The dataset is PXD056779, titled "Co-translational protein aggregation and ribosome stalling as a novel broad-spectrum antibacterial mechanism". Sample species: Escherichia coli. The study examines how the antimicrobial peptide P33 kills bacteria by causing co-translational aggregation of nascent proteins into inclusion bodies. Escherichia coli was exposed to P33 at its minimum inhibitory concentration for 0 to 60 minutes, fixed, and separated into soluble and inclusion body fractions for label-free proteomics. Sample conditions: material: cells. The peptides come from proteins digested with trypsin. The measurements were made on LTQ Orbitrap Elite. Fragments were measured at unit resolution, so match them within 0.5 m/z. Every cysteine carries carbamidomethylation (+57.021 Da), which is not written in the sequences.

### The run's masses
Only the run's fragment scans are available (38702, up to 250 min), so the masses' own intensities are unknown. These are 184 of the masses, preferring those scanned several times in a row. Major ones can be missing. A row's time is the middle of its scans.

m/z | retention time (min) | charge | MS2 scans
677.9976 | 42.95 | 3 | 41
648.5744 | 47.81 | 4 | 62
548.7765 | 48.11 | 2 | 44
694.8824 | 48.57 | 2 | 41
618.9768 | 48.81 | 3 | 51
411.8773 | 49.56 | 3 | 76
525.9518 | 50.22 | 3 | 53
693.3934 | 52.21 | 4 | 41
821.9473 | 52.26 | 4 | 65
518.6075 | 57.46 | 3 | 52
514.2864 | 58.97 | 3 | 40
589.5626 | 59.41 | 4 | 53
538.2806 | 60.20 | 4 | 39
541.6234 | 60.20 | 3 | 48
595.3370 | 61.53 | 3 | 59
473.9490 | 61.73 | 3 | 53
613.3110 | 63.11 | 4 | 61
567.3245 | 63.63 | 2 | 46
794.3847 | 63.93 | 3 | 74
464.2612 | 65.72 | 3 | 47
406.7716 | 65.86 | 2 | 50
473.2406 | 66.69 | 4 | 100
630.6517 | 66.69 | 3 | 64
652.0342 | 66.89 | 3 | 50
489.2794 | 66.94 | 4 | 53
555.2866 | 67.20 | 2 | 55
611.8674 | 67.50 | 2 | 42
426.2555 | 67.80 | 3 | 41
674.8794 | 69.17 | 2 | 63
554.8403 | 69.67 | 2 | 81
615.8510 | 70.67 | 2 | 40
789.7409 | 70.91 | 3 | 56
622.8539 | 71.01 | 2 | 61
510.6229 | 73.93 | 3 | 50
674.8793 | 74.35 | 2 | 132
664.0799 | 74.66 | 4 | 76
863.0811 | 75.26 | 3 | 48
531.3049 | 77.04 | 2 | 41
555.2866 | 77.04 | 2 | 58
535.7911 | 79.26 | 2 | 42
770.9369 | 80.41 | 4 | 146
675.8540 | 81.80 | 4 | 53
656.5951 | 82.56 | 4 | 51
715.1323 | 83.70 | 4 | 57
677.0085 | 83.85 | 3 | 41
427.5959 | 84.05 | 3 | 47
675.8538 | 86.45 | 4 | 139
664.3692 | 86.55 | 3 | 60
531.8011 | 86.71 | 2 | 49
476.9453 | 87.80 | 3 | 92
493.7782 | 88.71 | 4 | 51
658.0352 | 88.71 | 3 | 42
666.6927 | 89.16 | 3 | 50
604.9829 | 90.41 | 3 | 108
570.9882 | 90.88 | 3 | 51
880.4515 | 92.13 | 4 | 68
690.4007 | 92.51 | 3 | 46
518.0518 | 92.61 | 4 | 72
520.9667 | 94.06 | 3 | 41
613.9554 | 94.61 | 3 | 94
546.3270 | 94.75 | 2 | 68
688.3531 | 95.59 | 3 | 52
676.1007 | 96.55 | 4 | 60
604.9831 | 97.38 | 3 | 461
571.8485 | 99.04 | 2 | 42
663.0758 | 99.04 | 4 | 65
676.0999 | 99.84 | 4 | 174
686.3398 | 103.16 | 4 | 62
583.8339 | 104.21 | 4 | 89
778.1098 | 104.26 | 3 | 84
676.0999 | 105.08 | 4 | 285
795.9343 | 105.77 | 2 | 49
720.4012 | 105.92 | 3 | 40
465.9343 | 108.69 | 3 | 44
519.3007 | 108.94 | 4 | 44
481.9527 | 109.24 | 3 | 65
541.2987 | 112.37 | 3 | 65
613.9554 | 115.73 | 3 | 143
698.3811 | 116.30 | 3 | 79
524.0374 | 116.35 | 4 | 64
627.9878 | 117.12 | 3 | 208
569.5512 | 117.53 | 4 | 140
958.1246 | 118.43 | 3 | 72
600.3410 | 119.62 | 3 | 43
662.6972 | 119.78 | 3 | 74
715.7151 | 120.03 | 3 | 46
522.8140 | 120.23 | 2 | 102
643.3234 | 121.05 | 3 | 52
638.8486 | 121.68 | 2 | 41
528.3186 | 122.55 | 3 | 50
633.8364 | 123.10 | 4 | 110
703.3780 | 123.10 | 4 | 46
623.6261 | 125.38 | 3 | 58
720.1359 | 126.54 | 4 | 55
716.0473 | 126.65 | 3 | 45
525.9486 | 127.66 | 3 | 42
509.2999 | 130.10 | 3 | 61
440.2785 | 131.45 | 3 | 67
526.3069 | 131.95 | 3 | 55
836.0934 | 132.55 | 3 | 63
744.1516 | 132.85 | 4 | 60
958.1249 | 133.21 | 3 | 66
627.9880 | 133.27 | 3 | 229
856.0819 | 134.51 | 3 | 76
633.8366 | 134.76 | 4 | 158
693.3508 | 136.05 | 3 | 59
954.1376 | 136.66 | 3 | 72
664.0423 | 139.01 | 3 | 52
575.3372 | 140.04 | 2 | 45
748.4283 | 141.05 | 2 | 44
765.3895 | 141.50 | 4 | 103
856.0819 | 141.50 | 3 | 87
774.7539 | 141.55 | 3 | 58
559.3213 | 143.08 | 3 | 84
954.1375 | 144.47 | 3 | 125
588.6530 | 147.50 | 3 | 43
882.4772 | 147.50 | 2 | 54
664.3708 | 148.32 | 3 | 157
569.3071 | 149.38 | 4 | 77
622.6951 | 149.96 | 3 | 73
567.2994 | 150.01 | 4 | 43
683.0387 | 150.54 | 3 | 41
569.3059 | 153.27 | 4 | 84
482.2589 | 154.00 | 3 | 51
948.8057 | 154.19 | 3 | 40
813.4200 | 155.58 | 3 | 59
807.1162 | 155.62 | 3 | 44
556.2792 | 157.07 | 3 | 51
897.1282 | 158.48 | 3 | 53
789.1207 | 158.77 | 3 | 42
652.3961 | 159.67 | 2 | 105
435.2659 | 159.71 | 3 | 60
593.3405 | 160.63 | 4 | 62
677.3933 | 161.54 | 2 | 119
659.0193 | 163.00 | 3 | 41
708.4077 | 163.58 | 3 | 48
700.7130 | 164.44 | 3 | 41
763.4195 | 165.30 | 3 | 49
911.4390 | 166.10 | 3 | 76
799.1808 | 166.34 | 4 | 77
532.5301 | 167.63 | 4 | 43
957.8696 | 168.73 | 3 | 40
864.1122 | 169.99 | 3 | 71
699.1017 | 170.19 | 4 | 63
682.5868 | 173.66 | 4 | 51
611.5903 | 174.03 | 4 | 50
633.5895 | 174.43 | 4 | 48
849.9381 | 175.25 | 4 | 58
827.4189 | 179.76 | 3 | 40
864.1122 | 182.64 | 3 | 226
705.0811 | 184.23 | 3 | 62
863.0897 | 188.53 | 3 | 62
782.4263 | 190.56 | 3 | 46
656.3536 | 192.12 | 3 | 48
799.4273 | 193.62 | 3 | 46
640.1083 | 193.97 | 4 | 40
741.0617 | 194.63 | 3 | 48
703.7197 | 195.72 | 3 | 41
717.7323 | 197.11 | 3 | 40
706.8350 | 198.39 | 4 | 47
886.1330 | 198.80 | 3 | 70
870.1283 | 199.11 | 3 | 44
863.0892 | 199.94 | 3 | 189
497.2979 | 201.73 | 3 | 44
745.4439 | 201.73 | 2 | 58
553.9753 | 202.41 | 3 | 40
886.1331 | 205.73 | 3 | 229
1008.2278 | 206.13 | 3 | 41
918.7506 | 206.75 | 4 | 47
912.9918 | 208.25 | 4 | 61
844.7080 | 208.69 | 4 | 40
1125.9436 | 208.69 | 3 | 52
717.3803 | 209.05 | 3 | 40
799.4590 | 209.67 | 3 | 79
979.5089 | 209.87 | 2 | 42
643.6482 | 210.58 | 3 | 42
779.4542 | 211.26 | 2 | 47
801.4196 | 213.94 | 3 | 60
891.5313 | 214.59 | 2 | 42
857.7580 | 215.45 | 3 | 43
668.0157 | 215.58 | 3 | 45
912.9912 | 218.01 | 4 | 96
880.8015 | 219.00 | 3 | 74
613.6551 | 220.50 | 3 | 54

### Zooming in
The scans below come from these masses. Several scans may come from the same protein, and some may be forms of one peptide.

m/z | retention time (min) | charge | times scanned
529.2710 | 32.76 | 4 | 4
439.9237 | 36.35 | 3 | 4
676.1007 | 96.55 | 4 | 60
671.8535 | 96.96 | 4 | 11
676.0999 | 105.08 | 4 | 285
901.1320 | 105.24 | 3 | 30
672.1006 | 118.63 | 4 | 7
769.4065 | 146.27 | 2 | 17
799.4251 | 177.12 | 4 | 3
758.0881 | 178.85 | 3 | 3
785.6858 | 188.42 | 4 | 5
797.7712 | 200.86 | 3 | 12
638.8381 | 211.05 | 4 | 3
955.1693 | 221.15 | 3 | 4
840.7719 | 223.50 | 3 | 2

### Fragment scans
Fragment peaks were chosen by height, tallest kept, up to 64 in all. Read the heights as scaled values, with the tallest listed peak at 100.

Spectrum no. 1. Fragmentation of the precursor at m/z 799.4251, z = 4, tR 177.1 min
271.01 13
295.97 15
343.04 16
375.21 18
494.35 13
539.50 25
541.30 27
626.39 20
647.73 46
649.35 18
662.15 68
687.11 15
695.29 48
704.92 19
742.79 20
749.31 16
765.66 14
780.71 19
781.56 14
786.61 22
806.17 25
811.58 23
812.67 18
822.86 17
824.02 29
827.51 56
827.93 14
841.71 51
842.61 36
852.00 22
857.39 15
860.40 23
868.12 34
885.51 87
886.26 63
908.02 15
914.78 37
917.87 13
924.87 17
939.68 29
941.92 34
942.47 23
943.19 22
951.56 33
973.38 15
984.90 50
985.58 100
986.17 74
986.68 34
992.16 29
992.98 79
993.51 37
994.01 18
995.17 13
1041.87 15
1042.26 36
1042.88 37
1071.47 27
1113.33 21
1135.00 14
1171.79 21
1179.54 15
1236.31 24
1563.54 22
Peak labels: 343.04 -> b3, 626.39 -> b6, 662.15 -> y18(3+), 695.29 -> y19(3+), 841.71 -> y15(2+), 857.39 -> y24(3+) or b17(2+), 885.51 -> y16(2+) or b18(2+), 941.92 -> y17(2+), 951.56 -> y27(3+), 985.58 -> y28(3+) or a10, 992.98 -> y18(2+), 1042.26 -> y19(2+), 1236.31 -> b24(2+)
Call: LQTLGLTQGTVVTISAEGEDEQ(+0.98)KAVEHLVK, 0.60
Source protein: Phosphocarrier protein HPr (ptsH, P0AA06), if the peptide is right

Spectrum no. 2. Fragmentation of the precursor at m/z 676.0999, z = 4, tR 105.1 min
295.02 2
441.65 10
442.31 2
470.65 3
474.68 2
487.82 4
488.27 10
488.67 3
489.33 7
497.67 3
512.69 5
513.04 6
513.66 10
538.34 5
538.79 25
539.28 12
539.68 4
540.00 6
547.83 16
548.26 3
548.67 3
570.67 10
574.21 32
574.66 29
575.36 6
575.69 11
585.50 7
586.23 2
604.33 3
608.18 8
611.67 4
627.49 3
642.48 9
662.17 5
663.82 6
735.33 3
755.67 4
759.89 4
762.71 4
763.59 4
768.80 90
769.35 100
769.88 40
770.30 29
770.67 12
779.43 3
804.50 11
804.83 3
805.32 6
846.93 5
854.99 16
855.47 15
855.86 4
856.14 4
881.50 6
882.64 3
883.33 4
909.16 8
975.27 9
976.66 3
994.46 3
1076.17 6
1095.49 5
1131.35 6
Peak labels: 295.02 -> b2, 547.83 -> b9(2+), 570.67 -> y16(3+), 574.21 -> y5-18, 608.18 -> y17(3+), 769.35 -> y14(2+), 779.43 -> b6, 804.50 -> y15(2+), 854.99 -> y16(2+), 1076.17 -> y20(2+)
Call: M(+15.99)FQQEVTITAPN(+0.98)GLHTRPAAQFVK, 0.30; M(+15.99)FQQEVTITAPNGLHTRPAAQ(+0.98)FVK, 0.10
Same sequence; the site is what is uncertain.
Source protein: Phosphocarrier protein HPr (ptsH, P0AA06), if the peptide is right

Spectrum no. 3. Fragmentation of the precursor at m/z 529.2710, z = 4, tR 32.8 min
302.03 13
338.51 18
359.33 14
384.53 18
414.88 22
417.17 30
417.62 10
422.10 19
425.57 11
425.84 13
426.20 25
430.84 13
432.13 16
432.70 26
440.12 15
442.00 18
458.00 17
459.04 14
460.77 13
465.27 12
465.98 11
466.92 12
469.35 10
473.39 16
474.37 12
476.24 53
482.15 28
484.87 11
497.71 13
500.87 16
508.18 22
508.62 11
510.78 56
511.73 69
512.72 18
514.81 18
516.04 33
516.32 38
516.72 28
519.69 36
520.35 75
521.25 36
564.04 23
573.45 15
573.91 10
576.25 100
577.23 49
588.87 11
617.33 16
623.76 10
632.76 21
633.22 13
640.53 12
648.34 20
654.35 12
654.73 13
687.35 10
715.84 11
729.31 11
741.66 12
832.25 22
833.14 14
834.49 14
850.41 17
Peak labels: 425.84 -> b8(2+) or y9(2+), 476.24 -> y10(2+), 576.25 -> y12(2+), 648.34 -> y7, 850.41 -> y9 or b8
Call: EAKGFTSEITVTSN(+0.98)GKSASAK, 0.65
Source protein: Phosphocarrier protein HPr (ptsH, P0AA06), if the peptide is right

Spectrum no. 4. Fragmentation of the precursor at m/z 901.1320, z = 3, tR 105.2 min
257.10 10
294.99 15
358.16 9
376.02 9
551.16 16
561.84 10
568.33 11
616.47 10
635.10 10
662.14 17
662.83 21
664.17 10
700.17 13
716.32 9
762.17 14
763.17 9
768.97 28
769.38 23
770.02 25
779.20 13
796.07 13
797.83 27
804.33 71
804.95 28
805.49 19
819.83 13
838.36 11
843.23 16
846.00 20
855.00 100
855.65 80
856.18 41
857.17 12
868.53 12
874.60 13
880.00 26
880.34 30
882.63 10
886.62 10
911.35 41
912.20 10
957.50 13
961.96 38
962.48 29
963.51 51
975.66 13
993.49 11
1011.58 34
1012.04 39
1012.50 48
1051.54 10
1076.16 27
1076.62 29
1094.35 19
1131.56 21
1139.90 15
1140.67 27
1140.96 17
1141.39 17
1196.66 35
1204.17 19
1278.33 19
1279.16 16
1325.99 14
Peak labels: 294.99 -> b2, 551.16 -> b4, 662.83 -> y12(2+), 768.97 -> y14(2+), 779.20 -> b6, 804.33 -> y15(2+), 843.23 -> b15(2+), 855.00 -> y16(2+), 880.34 -> b7, 911.35 -> y17(2+), 961.96 -> y18(2+), 993.49 -> b8, 1012.04 -> y19(2+), 1076.16 -> y20(2+), 1094.35 -> b9, 1204.17 -> y22(2+), 1278.33 -> b23(2+)
Call: M(+15.99)FQQEVTITAPN(+0.98)GLHTRPAAQFVK, 0.95
Source protein: Phosphocarrier protein HPr (ptsH, P0AA06)

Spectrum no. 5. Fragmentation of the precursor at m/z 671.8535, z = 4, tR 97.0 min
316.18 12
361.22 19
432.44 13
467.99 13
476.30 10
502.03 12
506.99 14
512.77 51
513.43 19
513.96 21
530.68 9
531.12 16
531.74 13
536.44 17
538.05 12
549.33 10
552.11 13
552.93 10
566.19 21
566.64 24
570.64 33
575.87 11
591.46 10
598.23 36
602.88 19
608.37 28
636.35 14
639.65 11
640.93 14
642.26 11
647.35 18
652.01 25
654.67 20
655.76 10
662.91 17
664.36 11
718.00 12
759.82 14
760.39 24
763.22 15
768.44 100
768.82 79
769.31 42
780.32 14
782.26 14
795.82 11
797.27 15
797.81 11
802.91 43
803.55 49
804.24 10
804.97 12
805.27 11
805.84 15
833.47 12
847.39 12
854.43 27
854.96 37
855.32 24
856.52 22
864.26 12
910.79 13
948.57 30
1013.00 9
Against scan 4, the neutral mass is about 16.99 Da lighter. Recurring here: that scan's y12(2+), y15(2+) and y16(2+).
Peak labels: 512.77 -> y14(3+), 662.91 -> y12(2+), 664.36 -> b5, 760.39 -> y7, 763.22 -> b6, 768.44 -> y14(2+), 802.91 -> y22(3+), 804.24 -> y15(2+), 854.96 -> y16(2+), 864.26 -> b7
Call: MFQQEVTITAPNGLHTRPAAQFVK, 0.90
Source protein: Phosphocarrier protein HPr (ptsH, P0AA06)

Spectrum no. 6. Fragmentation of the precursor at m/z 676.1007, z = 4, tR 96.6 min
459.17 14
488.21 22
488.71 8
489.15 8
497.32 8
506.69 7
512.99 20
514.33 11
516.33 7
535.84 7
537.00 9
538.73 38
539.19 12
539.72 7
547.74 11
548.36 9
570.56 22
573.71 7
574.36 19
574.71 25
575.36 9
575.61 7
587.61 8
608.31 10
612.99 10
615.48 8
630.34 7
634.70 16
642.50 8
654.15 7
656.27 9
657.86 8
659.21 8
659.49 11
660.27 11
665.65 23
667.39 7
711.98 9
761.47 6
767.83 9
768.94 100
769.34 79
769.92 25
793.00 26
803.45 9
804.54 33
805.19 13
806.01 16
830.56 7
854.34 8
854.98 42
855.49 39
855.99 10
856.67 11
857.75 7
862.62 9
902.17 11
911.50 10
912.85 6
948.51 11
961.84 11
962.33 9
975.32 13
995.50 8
The same neutral mass as scan 4, at another charge, but 9 min earlier. Shared peaks include scan 4's y14(2+), y15(2+), y16(2+) and y17(2+).
Peak labels: 768.94 -> y14(2+), 804.54 -> y15(2+), 854.98 -> y16(2+), 911.50 -> y17(2+), 962.33 -> y18(2+) or b17-18(2+)
Call: M(+15.99)FQQEVTITAPN(+0.98)GLHTRPAAQFVK, 0.55; M(+15.99)FQQEVTITAPNGLHTRPAAQ(+0.98)FVK, 0.25
Same sequence; the site is what is uncertain.
Source protein: Phosphocarrier protein HPr (ptsH, P0AA06), if the peptide is right

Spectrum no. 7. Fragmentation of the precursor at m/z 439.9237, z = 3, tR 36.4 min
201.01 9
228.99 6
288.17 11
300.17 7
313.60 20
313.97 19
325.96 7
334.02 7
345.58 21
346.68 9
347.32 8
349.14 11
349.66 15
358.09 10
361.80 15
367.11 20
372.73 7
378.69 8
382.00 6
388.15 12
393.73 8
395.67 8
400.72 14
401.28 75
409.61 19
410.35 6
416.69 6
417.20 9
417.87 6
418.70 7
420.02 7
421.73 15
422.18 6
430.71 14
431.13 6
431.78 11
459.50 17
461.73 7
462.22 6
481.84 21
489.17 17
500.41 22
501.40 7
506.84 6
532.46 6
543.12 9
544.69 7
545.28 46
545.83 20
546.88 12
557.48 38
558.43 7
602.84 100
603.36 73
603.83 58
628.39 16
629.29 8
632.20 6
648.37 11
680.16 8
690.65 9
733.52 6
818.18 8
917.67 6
Peak labels: 228.99 -> b2, 288.17 -> y2, 345.58 -> b6(2+), 388.15 -> y7(2+), 400.72 -> b8-18(2+), 401.28 -> y3, 409.61 -> b8(2+), 459.50 -> b9(2+), 500.41 -> y4, 501.40 -> y4 M+1, 545.28 -> y10(2+), 557.48 -> y5, 558.43 -> y5 M+1, 602.84 -> y11(2+), 628.39 -> y6, 629.29 -> y6 M+1
Call: IDKSVM(+15.99)AGVIIR, 0.99
Source protein: ATP synthase subunit delta (atpH, P0ABA5)

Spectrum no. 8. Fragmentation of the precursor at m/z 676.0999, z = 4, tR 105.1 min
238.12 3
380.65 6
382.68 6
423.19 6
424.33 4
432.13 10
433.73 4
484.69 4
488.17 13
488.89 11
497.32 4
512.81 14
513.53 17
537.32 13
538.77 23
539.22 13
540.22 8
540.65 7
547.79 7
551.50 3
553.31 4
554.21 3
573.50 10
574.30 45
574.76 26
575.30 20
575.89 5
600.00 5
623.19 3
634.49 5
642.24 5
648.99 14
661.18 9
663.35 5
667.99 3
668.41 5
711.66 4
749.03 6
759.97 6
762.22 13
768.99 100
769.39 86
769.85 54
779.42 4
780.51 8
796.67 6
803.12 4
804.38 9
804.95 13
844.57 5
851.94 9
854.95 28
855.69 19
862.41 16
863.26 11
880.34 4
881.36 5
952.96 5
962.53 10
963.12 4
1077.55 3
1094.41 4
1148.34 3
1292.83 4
The same neutral mass as scan 4, in a different charge state and at about the same time. Shared peaks include that scan's b6, b7, b9, y14(2+), y15(2+) and y16(2+).
Peak labels: 423.19 -> b3, 574.30 -> y5-18, 634.49 -> y11(2+), 762.22 -> b6-17, 768.99 -> y14(2+), 779.42 -> b6, 804.38 -> y15(2+), 854.95 -> y16(2+), 862.41 -> b7-18, 863.26 -> b7-18 M+1, 880.34 -> b7, 1077.55 -> b9-17, 1094.41 -> b9
Call: M(+15.99)FQQEVTITAPN(+0.98)GLHTRPAAQFVK, 0.80; M(+15.99)FQQEVTITAPNGLHTRPAAQ(+0.98)FVK, 0.05; M(+15.99)FQQEVTITAPNGLHTR(+0.98)PAAQFVK, 0.05
Same sequence; the site is what is uncertain.
Source protein: Phosphocarrier protein HPr (ptsH, P0AA06)

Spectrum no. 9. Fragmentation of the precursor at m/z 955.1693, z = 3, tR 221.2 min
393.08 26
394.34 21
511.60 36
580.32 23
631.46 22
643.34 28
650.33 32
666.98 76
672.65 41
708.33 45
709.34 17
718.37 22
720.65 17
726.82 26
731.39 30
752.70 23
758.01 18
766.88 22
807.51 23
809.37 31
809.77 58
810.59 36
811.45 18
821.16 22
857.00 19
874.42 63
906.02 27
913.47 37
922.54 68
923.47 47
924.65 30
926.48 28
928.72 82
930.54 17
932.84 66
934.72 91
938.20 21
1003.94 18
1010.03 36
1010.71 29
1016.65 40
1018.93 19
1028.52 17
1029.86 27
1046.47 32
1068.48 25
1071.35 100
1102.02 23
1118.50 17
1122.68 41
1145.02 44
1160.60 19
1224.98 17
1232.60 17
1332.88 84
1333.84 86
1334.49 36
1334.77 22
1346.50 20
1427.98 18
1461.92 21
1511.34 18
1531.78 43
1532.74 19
Peak labels: 393.08 -> y3, 631.46 -> b6, 666.98 -> y12(2+), 708.33 -> y6, 709.34 -> y6 M+1, 718.37 -> b7, 731.39 -> y13(2+), 807.51 -> y15-18(2+), 809.37 -> y7, 874.42 -> y16(2+), 906.02 -> b18-18(2+), 922.54 -> y8, 923.47 -> y8 M+1, 930.54 -> y17(2+), 1010.03 -> y19(2+), 1028.52 -> b20(2+), 1122.68 -> y10, 1232.60 -> b12, 1332.88 -> y12, 1333.84 -> y12 M+1, 1461.92 -> y13, 1531.78 -> b15, 1532.74 -> b15 M+1
Call: GTGKWTSQSALDLGEPLSLITESVFAR, 0.99
Source protein: 6-phosphogluconate dehydrogenase, decarboxylating (gnd, P00350)

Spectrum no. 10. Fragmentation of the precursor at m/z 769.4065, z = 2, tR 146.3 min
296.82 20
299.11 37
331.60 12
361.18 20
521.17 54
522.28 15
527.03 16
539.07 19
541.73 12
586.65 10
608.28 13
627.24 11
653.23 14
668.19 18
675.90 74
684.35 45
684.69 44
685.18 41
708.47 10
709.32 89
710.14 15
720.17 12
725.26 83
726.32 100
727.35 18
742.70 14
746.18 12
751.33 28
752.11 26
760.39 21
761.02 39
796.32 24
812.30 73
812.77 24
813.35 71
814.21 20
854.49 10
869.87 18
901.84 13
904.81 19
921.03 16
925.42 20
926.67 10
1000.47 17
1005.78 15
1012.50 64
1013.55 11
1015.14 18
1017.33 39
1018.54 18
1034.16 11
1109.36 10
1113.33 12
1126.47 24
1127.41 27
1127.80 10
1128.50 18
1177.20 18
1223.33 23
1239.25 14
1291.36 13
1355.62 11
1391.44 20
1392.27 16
Peak labels: 299.11 -> b3, 361.18 -> y3, 521.17 -> y4, 522.28 -> y4 M+1, 668.19 -> y5, 684.35 -> y12(2+), 709.32 -> b7-17, 710.14 -> b7-17 M+1, 725.26 -> y6, 726.32 -> b7, 727.35 -> b7 M+1, 760.39 -> precursor-18(2+), 796.32 -> b8-17, 812.30 -> y7, 925.42 -> y8, 1000.47 -> b10-17, 1012.50 -> y9, 1013.55 -> y9 M+1, 1017.33 -> b10, 1126.47 -> y10
Call: AVQLNSLSGFCLTK, 0.99
Source protein: Adenylosuccinate synthetase (purA, P0A7D6)

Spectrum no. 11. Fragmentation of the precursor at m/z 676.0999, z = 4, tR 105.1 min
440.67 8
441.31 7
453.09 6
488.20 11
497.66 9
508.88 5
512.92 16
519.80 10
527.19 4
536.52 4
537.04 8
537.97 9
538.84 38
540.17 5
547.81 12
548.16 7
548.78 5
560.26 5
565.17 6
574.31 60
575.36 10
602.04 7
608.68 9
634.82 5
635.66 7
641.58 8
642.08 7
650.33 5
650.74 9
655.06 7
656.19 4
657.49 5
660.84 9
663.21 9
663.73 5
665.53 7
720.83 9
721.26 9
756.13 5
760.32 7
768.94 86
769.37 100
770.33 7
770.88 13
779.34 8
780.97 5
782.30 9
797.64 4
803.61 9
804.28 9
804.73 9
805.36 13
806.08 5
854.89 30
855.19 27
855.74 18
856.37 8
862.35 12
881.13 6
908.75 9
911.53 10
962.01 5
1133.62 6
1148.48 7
Same neutral mass as scan 4, in a different charge state and at about the same time. Recurring here: that scan's b6, y14(2+), y15(2+), y16(2+), y17(2+) and y18(2+).
Peak labels: 574.31 -> y5-18, 575.36 -> y5-18 M+1, 720.83 -> y13(2+), 769.37 -> y14(2+), 779.34 -> b6, 804.73 -> y15(2+), 854.89 -> y16(2+), 862.35 -> b7-18, 911.53 -> y17(2+), 962.01 -> y18(2+), 1148.48 -> b10-17
Call: M(+15.99)FQQEVTITAPN(+0.98)GLHTRPAAQFVK, 0.70; M(+15.99)FQQEVTITAPNGLHTRPAAQ(+0.98)FVK, 0.10; M(+15.99)FQQEVTITAPNGLHTR(+0.98)PAAQFVK, 0.05
Same sequence; the site is what is uncertain.
Source protein: Phosphocarrier protein HPr (ptsH, P0AA06)

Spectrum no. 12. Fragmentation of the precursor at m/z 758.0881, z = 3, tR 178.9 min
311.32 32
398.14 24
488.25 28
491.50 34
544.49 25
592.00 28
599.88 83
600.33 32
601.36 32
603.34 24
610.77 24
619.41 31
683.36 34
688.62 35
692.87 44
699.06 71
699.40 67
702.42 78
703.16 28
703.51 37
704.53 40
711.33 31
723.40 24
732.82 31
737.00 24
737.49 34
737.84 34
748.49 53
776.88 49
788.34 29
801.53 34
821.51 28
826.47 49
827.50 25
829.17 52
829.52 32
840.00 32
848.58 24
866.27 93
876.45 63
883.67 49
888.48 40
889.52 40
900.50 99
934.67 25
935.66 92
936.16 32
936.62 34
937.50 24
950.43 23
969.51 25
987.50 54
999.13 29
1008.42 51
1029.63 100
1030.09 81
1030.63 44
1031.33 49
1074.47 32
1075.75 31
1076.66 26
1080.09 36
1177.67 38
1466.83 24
Peak labels: 488.25 -> y4, 599.88 -> y11(2+), 603.34 -> y5, 692.87 -> b13(2+), 699.06 -> y13(2+), 702.42 -> y6, 748.49 -> y14(2+), 801.53 -> y7, 826.47 -> y15(2+), 848.58 -> a8, 876.45 -> b8, 888.48 -> y8, 900.50 -> y16(2+), 935.66 -> y17(2+), 969.51 -> y9-18, 987.50 -> y9, 1029.63 -> y19(2+), 1074.47 -> b10, 1080.09 -> y20(2+)
Call: LTGMAFRVPTPNVSVVDLTVR, 0.99
Source protein: Glyceraldehyde-3-phosphate dehydrogenase A (gapA, P0A9B4)

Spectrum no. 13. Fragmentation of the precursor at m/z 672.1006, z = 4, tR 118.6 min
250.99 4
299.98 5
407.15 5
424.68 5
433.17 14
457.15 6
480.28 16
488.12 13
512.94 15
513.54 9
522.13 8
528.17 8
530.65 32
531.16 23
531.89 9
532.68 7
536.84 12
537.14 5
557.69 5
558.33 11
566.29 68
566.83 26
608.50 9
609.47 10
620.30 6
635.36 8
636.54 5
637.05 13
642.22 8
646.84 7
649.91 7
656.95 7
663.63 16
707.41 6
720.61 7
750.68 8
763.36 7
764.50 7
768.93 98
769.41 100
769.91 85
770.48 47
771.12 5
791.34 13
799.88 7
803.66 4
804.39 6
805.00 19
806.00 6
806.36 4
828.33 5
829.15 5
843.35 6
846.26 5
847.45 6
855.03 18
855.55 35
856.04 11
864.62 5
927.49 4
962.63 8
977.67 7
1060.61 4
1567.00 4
Compared with scan 5, the neutral mass is about 0.99 Da heavier. The peaks in common include that scan's b6, y14(3+), y15(2+) and y16(2+).
Peak labels: 250.99 -> a2, 407.15 -> b3, 512.94 -> y14(3+), 522.13 -> y4, 536.84 -> y15(3+), 608.50 -> y17(3+), 663.63 -> y12(2+), 720.61 -> y13(2+), 763.36 -> b6, 769.41 -> y14(2+), 804.39 -> y15(2+), 855.03 -> y16(2+), 977.67 -> b8, 1060.61 -> b9-18
Call: MFQQEVTITAPNGLHTRPAAQ(+0.98)FVK, 0.70; MFQQEVTITAPN(+0.98)GLHTRPAAQFVK, 0.20
Same sequence; the site is what is uncertain.
Source protein: Phosphocarrier protein HPr (ptsH, P0AA06)

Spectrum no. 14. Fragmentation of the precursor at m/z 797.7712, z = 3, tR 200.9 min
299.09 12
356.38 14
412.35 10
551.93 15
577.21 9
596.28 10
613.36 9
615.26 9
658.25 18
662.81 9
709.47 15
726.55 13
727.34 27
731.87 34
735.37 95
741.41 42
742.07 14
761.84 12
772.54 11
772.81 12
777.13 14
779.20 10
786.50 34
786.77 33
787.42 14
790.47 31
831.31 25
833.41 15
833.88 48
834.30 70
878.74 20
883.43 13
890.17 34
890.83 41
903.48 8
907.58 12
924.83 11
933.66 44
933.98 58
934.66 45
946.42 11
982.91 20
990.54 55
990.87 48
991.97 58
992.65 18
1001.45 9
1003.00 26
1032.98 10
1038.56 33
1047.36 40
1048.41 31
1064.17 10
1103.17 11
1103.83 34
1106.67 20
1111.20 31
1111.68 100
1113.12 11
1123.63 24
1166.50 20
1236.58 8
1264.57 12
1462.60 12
Compared with scan 10, the neutral mass is about 853.49 Da heavier. The peaks in common include scan 10's b3 and b7. Moved by the same mass, divided by the ion's charge: that scan's y12(2+) to 1111.20 (y20(2+) here).
Peak labels: 299.09 -> b3, 412.35 -> b4, 596.28 -> b6-17, 613.36 -> b6, 709.47 -> b7-17, 726.55 -> b7, 741.41 -> y20(3+) or y7-18, 761.84 -> y13(2+), 833.88 -> y15(2+), 890.17 -> y16(2+), 933.98 -> y17(2+), 990.54 -> y18(2+), 1047.36 -> y19(2+), 1111.20 -> y20(2+)
Call: AVQLNSLSGFCLTKLDVLDGLK, 0.90
Source protein: Adenylosuccinate synthetase (purA, P0A7D6)

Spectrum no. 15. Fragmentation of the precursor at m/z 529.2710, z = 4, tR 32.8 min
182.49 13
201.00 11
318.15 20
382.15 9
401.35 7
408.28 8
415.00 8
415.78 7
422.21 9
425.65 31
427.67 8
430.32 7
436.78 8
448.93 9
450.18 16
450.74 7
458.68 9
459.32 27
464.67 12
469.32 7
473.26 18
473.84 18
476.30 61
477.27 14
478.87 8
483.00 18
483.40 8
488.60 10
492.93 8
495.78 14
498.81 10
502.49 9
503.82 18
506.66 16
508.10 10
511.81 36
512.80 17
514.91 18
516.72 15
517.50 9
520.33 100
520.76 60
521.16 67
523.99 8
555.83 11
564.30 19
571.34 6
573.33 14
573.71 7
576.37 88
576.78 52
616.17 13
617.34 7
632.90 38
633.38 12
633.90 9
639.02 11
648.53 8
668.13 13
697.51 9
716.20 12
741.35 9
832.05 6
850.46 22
Peak labels: 201.00 -> b2, 318.15 -> y10(3+) or b6(2+), 425.65 -> b8(2+) or y9(2+), 476.30 -> y10(2+), 523.99 -> b10-18(2+), 573.33 -> y6-18 or b11-18(2+), 576.37 -> y12(2+), 632.90 -> y13(2+) or b12(2+), 648.53 -> y7, 697.51 -> y14(2+), 741.35 -> y15(2+), 850.46 -> y9 or b8
Call: EAKGFTSEITVTSN(+0.98)GKSASAK, 0.90
Source protein: Phosphocarrier protein HPr (ptsH, P0AA06)

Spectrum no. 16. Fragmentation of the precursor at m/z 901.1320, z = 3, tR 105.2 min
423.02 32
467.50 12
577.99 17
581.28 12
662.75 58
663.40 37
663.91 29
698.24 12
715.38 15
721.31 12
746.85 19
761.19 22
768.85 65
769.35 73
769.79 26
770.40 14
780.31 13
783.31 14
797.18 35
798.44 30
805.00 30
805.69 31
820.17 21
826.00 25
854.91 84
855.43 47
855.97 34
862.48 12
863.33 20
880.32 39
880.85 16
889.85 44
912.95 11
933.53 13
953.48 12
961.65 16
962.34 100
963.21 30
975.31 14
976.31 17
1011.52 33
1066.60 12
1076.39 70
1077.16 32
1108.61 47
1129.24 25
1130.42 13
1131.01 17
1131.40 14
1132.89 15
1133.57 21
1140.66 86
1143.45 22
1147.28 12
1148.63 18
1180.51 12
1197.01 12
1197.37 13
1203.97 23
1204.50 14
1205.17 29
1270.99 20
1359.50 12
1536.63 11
Same precursor as scan 4 and at about the same time. The peaks in common include that scan's b7, y12(2+), y14(2+), y16(2+), y18(2+) and y22(2+).
Peak labels: 423.02 -> b3, 577.99 -> y10(2+), 662.75 -> y12(2+), 663.40 -> y6, 761.19 -> b6-18, 769.35 -> y14(2+), 854.91 -> y16(2+), 863.33 -> b7-17, 880.32 -> b7, 962.34 -> y18(2+), 975.31 -> b8-18, 976.31 -> b8-17, 1011.52 -> y19(2+), 1076.39 -> y20(2+) or b9-18, 1203.97 -> y22(2+), 1536.63 -> y14
Call: M(+15.99)FQQEVTITAPN(+0.98)GLHTRPAAQFVK, 0.80; M(+15.99)FQQEVTITAPNGLHTRPAAQ(+0.98)FVK, 0.05
Same sequence; the site is what is uncertain.
Source protein: Phosphocarrier protein HPr (ptsH, P0AA06)

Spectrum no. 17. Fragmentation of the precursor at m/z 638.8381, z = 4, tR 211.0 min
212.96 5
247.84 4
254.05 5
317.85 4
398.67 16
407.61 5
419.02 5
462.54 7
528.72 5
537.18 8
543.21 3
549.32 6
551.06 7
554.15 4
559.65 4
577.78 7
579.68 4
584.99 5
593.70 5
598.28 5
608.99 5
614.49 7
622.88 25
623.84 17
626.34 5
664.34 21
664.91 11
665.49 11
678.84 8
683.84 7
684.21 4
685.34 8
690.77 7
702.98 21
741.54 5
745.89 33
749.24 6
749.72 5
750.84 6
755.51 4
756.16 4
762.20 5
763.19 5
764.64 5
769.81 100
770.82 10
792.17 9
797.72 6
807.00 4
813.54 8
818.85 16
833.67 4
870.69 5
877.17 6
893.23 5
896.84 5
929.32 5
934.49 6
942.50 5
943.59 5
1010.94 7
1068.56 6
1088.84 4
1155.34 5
Peak labels: 664.34 -> y17(3+), 683.84 -> y11(2+), 685.34 -> y5, 702.98 -> y18(3+), 745.89 -> y19(3+), 769.81 -> y20(3+), 813.54 -> y6, 818.85 -> y21(3+), 934.49 -> b17(2+), 942.50 -> y7
Call: VM(+15.99)AEN(+0.98)GRLNALPDVLEQFIHLR, 0.60; VM(+15.99)AENGRLN(+0.98)ALPDVLEQFIHLR, 0.30
Same sequence; the site is what is uncertain.
Source protein: ATP synthase subunit delta (atpH, P0ABA5)

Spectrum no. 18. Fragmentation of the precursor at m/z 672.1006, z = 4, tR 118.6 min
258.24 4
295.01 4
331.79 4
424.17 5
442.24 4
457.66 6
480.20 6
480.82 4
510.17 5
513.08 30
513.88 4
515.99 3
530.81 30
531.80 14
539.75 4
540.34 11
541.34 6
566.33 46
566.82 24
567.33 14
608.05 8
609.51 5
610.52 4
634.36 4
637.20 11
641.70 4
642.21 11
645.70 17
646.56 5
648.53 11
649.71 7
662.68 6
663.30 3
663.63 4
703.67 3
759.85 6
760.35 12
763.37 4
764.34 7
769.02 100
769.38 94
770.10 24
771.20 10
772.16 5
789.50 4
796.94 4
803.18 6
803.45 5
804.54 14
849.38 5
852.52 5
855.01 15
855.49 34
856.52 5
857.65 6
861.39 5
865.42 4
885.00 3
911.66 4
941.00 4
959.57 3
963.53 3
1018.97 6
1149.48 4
Compared with scan 5, this peptide measures about 0.99 Da heavier. Recurring here: that scan's b6, y7, y14(3+), y15(2+) and y16(2+).
Peak labels: 513.08 -> y14(3+), 530.81 -> y15-18(3+) or b9-18(2+), 663.30 -> y6, 760.35 -> y7, 763.37 -> b6, 769.02 -> y14(2+), 804.54 -> y15(2+), 855.01 -> y16(2+), 911.66 -> y17(2+), 963.53 -> b17(2+), 1149.48 -> b10
Call: MFQQEVTITAPN(+0.98)GLHTRPAAQFVK, 0.85
Source protein: Phosphocarrier protein HPr (ptsH, P0AA06)

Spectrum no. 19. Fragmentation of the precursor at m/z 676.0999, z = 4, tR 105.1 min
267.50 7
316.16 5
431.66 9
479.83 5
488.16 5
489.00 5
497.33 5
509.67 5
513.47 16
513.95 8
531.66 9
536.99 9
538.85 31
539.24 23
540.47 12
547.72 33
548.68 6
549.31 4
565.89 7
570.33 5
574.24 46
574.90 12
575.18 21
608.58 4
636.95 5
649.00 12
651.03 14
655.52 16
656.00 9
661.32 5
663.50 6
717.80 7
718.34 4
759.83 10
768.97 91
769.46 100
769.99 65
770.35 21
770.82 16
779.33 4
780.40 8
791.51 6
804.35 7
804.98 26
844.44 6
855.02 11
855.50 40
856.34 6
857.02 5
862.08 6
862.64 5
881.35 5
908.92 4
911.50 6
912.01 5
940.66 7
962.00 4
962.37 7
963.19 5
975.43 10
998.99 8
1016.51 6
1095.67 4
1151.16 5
Peak labels: no assignments
Call: unidentified

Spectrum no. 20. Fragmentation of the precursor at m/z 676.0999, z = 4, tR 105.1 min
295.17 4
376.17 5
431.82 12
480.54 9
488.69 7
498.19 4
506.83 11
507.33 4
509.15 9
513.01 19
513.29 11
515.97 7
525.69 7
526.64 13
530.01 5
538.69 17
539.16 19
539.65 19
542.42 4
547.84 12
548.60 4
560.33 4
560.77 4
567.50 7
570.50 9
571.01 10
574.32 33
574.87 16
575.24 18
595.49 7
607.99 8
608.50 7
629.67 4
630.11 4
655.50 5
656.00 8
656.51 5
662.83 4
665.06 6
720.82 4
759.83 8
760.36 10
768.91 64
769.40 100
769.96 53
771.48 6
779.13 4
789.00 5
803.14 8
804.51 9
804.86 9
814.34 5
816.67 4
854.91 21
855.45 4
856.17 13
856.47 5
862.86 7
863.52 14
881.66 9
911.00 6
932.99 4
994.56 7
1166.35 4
The same neutral mass as scan 4, at another charge and at about the same time. The peaks in common include that scan's b2, y12(2+), y14(2+) and y16(2+).
Peak labels: 295.17 -> b2, 513.01 -> y14(3+), 547.84 -> b9(2+), 570.50 -> y16(3+), 574.32 -> y5-18, 662.83 -> y12(2+), 760.36 -> y7, 769.40 -> y14(2+), 804.86 -> y15(2+), 854.91 -> y16(2+)
Call: M(+15.99)FQQEVTITAPN(+0.98)GLHTRPAAQFVK, 0.85
Source protein: Phosphocarrier protein HPr (ptsH, P0AA06)

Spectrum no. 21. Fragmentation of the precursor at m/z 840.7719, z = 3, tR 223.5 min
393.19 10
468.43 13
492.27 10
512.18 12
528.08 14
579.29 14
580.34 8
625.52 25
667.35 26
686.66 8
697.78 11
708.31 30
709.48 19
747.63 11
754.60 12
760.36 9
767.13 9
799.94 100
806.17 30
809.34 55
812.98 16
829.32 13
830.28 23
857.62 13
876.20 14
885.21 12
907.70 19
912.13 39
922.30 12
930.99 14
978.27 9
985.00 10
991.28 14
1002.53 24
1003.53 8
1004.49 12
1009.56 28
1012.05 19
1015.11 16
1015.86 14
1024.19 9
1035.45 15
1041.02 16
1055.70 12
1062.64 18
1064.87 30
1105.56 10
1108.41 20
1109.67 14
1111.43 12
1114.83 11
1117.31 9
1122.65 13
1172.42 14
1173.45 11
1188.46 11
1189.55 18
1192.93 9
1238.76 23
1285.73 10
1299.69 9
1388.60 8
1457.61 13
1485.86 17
Relative to scan 9, this peptide measures about 343.19 Da lighter. The peaks in common include that scan's y3, y6, y7, y8, y10, y12(2+), y17(2+) and y19(2+). Moved by the same mass: that scan's b15 to 1188.46 (b11 here).
Peak labels: 393.19 -> y3, 492.27 -> y4, 579.29 -> y5, 667.35 -> y12(2+), 708.31 -> y6, 760.36 -> y14(2+), 799.94 -> b15(2+), 809.34 -> y7, 922.30 -> y8, 930.99 -> y17(2+), 1002.53 -> b9, 1003.53 -> b9 M+1, 1009.56 -> y19(2+), 1015.11 -> b19(2+), 1035.45 -> y9, 1055.70 -> b20-18(2+), 1105.56 -> y10-17, 1117.31 -> y21(2+), 1122.65 -> y10, 1188.46 -> b11, 1285.73 -> b12, 1485.86 -> b14
Call: WTSQSALDLGEPLSLITESVFAR, 0.99
Source protein: 6-phosphogluconate dehydrogenase, decarboxylating (gnd, P00350)

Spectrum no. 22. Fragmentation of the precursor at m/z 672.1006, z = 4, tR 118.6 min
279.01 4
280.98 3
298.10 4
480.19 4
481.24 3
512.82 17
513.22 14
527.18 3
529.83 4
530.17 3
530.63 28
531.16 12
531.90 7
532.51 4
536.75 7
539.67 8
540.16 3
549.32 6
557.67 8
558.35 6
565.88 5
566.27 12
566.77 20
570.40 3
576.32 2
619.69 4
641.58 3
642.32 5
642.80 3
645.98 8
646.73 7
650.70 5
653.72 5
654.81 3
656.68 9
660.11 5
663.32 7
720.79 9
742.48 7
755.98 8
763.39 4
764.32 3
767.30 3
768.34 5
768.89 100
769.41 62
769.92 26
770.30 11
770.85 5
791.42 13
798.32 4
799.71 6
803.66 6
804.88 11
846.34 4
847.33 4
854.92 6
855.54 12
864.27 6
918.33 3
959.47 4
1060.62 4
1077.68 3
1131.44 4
Peak labels: 279.01 -> b2, 513.22 -> y14(3+), 539.67 -> b9(2+), 663.32 -> y6, 720.79 -> y13(2+), 763.39 -> b6, 768.89 -> y14(2+), 804.88 -> y15(2+), 854.92 -> y16(2+), 864.27 -> b7, 959.47 -> b8-18
Call: MFQQEVTITAPN(+0.98)GLHTRPAAQFVK, 0.25; MFQQEVTITAPNGLHTRPAAQ(+0.98)FVK, 0.10
Same sequence; the site is what is uncertain.
Source protein: Phosphocarrier protein HPr (ptsH, P0AA06), if the peptide is right

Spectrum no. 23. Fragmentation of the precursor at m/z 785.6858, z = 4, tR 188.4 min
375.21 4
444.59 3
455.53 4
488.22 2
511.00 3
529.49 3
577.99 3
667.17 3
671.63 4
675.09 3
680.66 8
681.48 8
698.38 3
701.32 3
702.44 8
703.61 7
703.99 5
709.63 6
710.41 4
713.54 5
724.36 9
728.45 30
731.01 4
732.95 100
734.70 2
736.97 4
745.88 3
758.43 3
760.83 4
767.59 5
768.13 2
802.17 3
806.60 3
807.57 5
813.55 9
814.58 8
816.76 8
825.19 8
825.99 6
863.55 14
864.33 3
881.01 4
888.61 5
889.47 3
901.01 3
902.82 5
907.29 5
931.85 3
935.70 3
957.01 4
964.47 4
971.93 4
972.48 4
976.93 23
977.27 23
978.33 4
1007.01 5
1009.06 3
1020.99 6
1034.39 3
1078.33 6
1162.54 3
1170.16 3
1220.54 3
Relative to scan 12, the neutral mass is about 867.47 Da heavier. Shared peaks include that scan's y4, y6, y8 and y17(2+).
Peak labels: 375.21 -> y3, 488.22 -> y4, 680.66 -> b19(3+), 702.44 -> y6, 724.36 -> b7, 813.55 -> b23(3+), 863.55 -> b16-18(2+) or y24(3+), 888.61 -> y8, 889.47 -> y8 M+1, 935.70 -> y17(2+), 976.93 -> y27(3+), 1170.16 -> b22(2+)
Call: VLPELN(+0.98)GKLTGM(+15.99)AFRVPTPNVSVVDLTVR, 0.85
Source protein: Glyceraldehyde-3-phosphate dehydrogenase A (gapA, P0A9B4)

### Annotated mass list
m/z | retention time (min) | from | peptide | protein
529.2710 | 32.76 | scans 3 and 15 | EAKGFTSEITVTSN(+0.98)GKSASAK | ptsH
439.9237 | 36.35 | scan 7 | IDKSVM(+15.99)AGVIIR | atpH
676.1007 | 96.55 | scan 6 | M(+15.99)FQQEVTITAPN(+0.98)GLHTRPAAQFVK (uncertain) | ptsH, if the peptide is right
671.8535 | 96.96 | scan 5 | MFQQEVTITAPNGLHTRPAAQFVK | ptsH
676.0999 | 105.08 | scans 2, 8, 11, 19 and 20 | M(+15.99)FQQEVTITAPN(+0.98)GLHTRPAAQFVK | ptsH
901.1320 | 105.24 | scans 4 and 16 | M(+15.99)FQQEVTITAPN(+0.98)GLHTRPAAQFVK | ptsH
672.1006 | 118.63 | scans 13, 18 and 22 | MFQQEVTITAPN(+0.98)GLHTRPAAQFVK | ptsH
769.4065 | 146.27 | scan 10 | AVQLNSLSGFCLTK | purA
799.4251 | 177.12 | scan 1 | LQTLGLTQGTVVTISAEGEDEQ(+0.98)KAVEHLVK (uncertain) | ptsH, if the peptide is right
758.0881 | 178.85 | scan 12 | LTGMAFRVPTPNVSVVDLTVR | gapA
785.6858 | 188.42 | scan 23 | VLPELN(+0.98)GKLTGM(+15.99)AFRVPTPNVSVVDLTVR | gapA
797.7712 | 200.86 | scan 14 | AVQLNSLSGFCLTKLDVLDGLK | purA
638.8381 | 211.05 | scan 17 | VM(+15.99)AEN(+0.98)GRLNALPDVLEQFIHLR (site uncertain) | atpH
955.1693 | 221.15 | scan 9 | GTGKWTSQSALDLGEPLSLITESVFAR | gnd
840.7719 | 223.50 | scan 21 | WTSQSALDLGEPLSLITESVFAR | gnd

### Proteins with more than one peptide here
- Scans 4, 5, 8, 11, 13, 15, 16, 18 and 20: 2 peptides of Phosphocarrier protein HPr (ptsH, P0AA06). These scans cover residues 1-45 of its 85 residues. Scans 1, 2, 3, 6 and 22 may belong here too.
- Scans 7 and 17: 2 peptides of ATP synthase subunit delta (atpH, P0ABA5). These scans cover residues 79-100 and 143-154 of its 177 residues.
- Scans 9 and 21: 2 peptides of 6-phosphogluconate dehydrogenase, decarboxylating (gnd, P00350). These scans cover residues 261-287 of its 468 residues.
- Scans 10 and 14: 2 peptides of Adenylosuccinate synthetase (purA, P0A7D6). These scans cover residues 319-340 of its 432 residues.
- Scans 12 and 23: 2 peptides of Glyceraldehyde-3-phosphate dehydrogenase A (gapA, P0A9B4). These scans cover residues 218-246 of its 331 residues.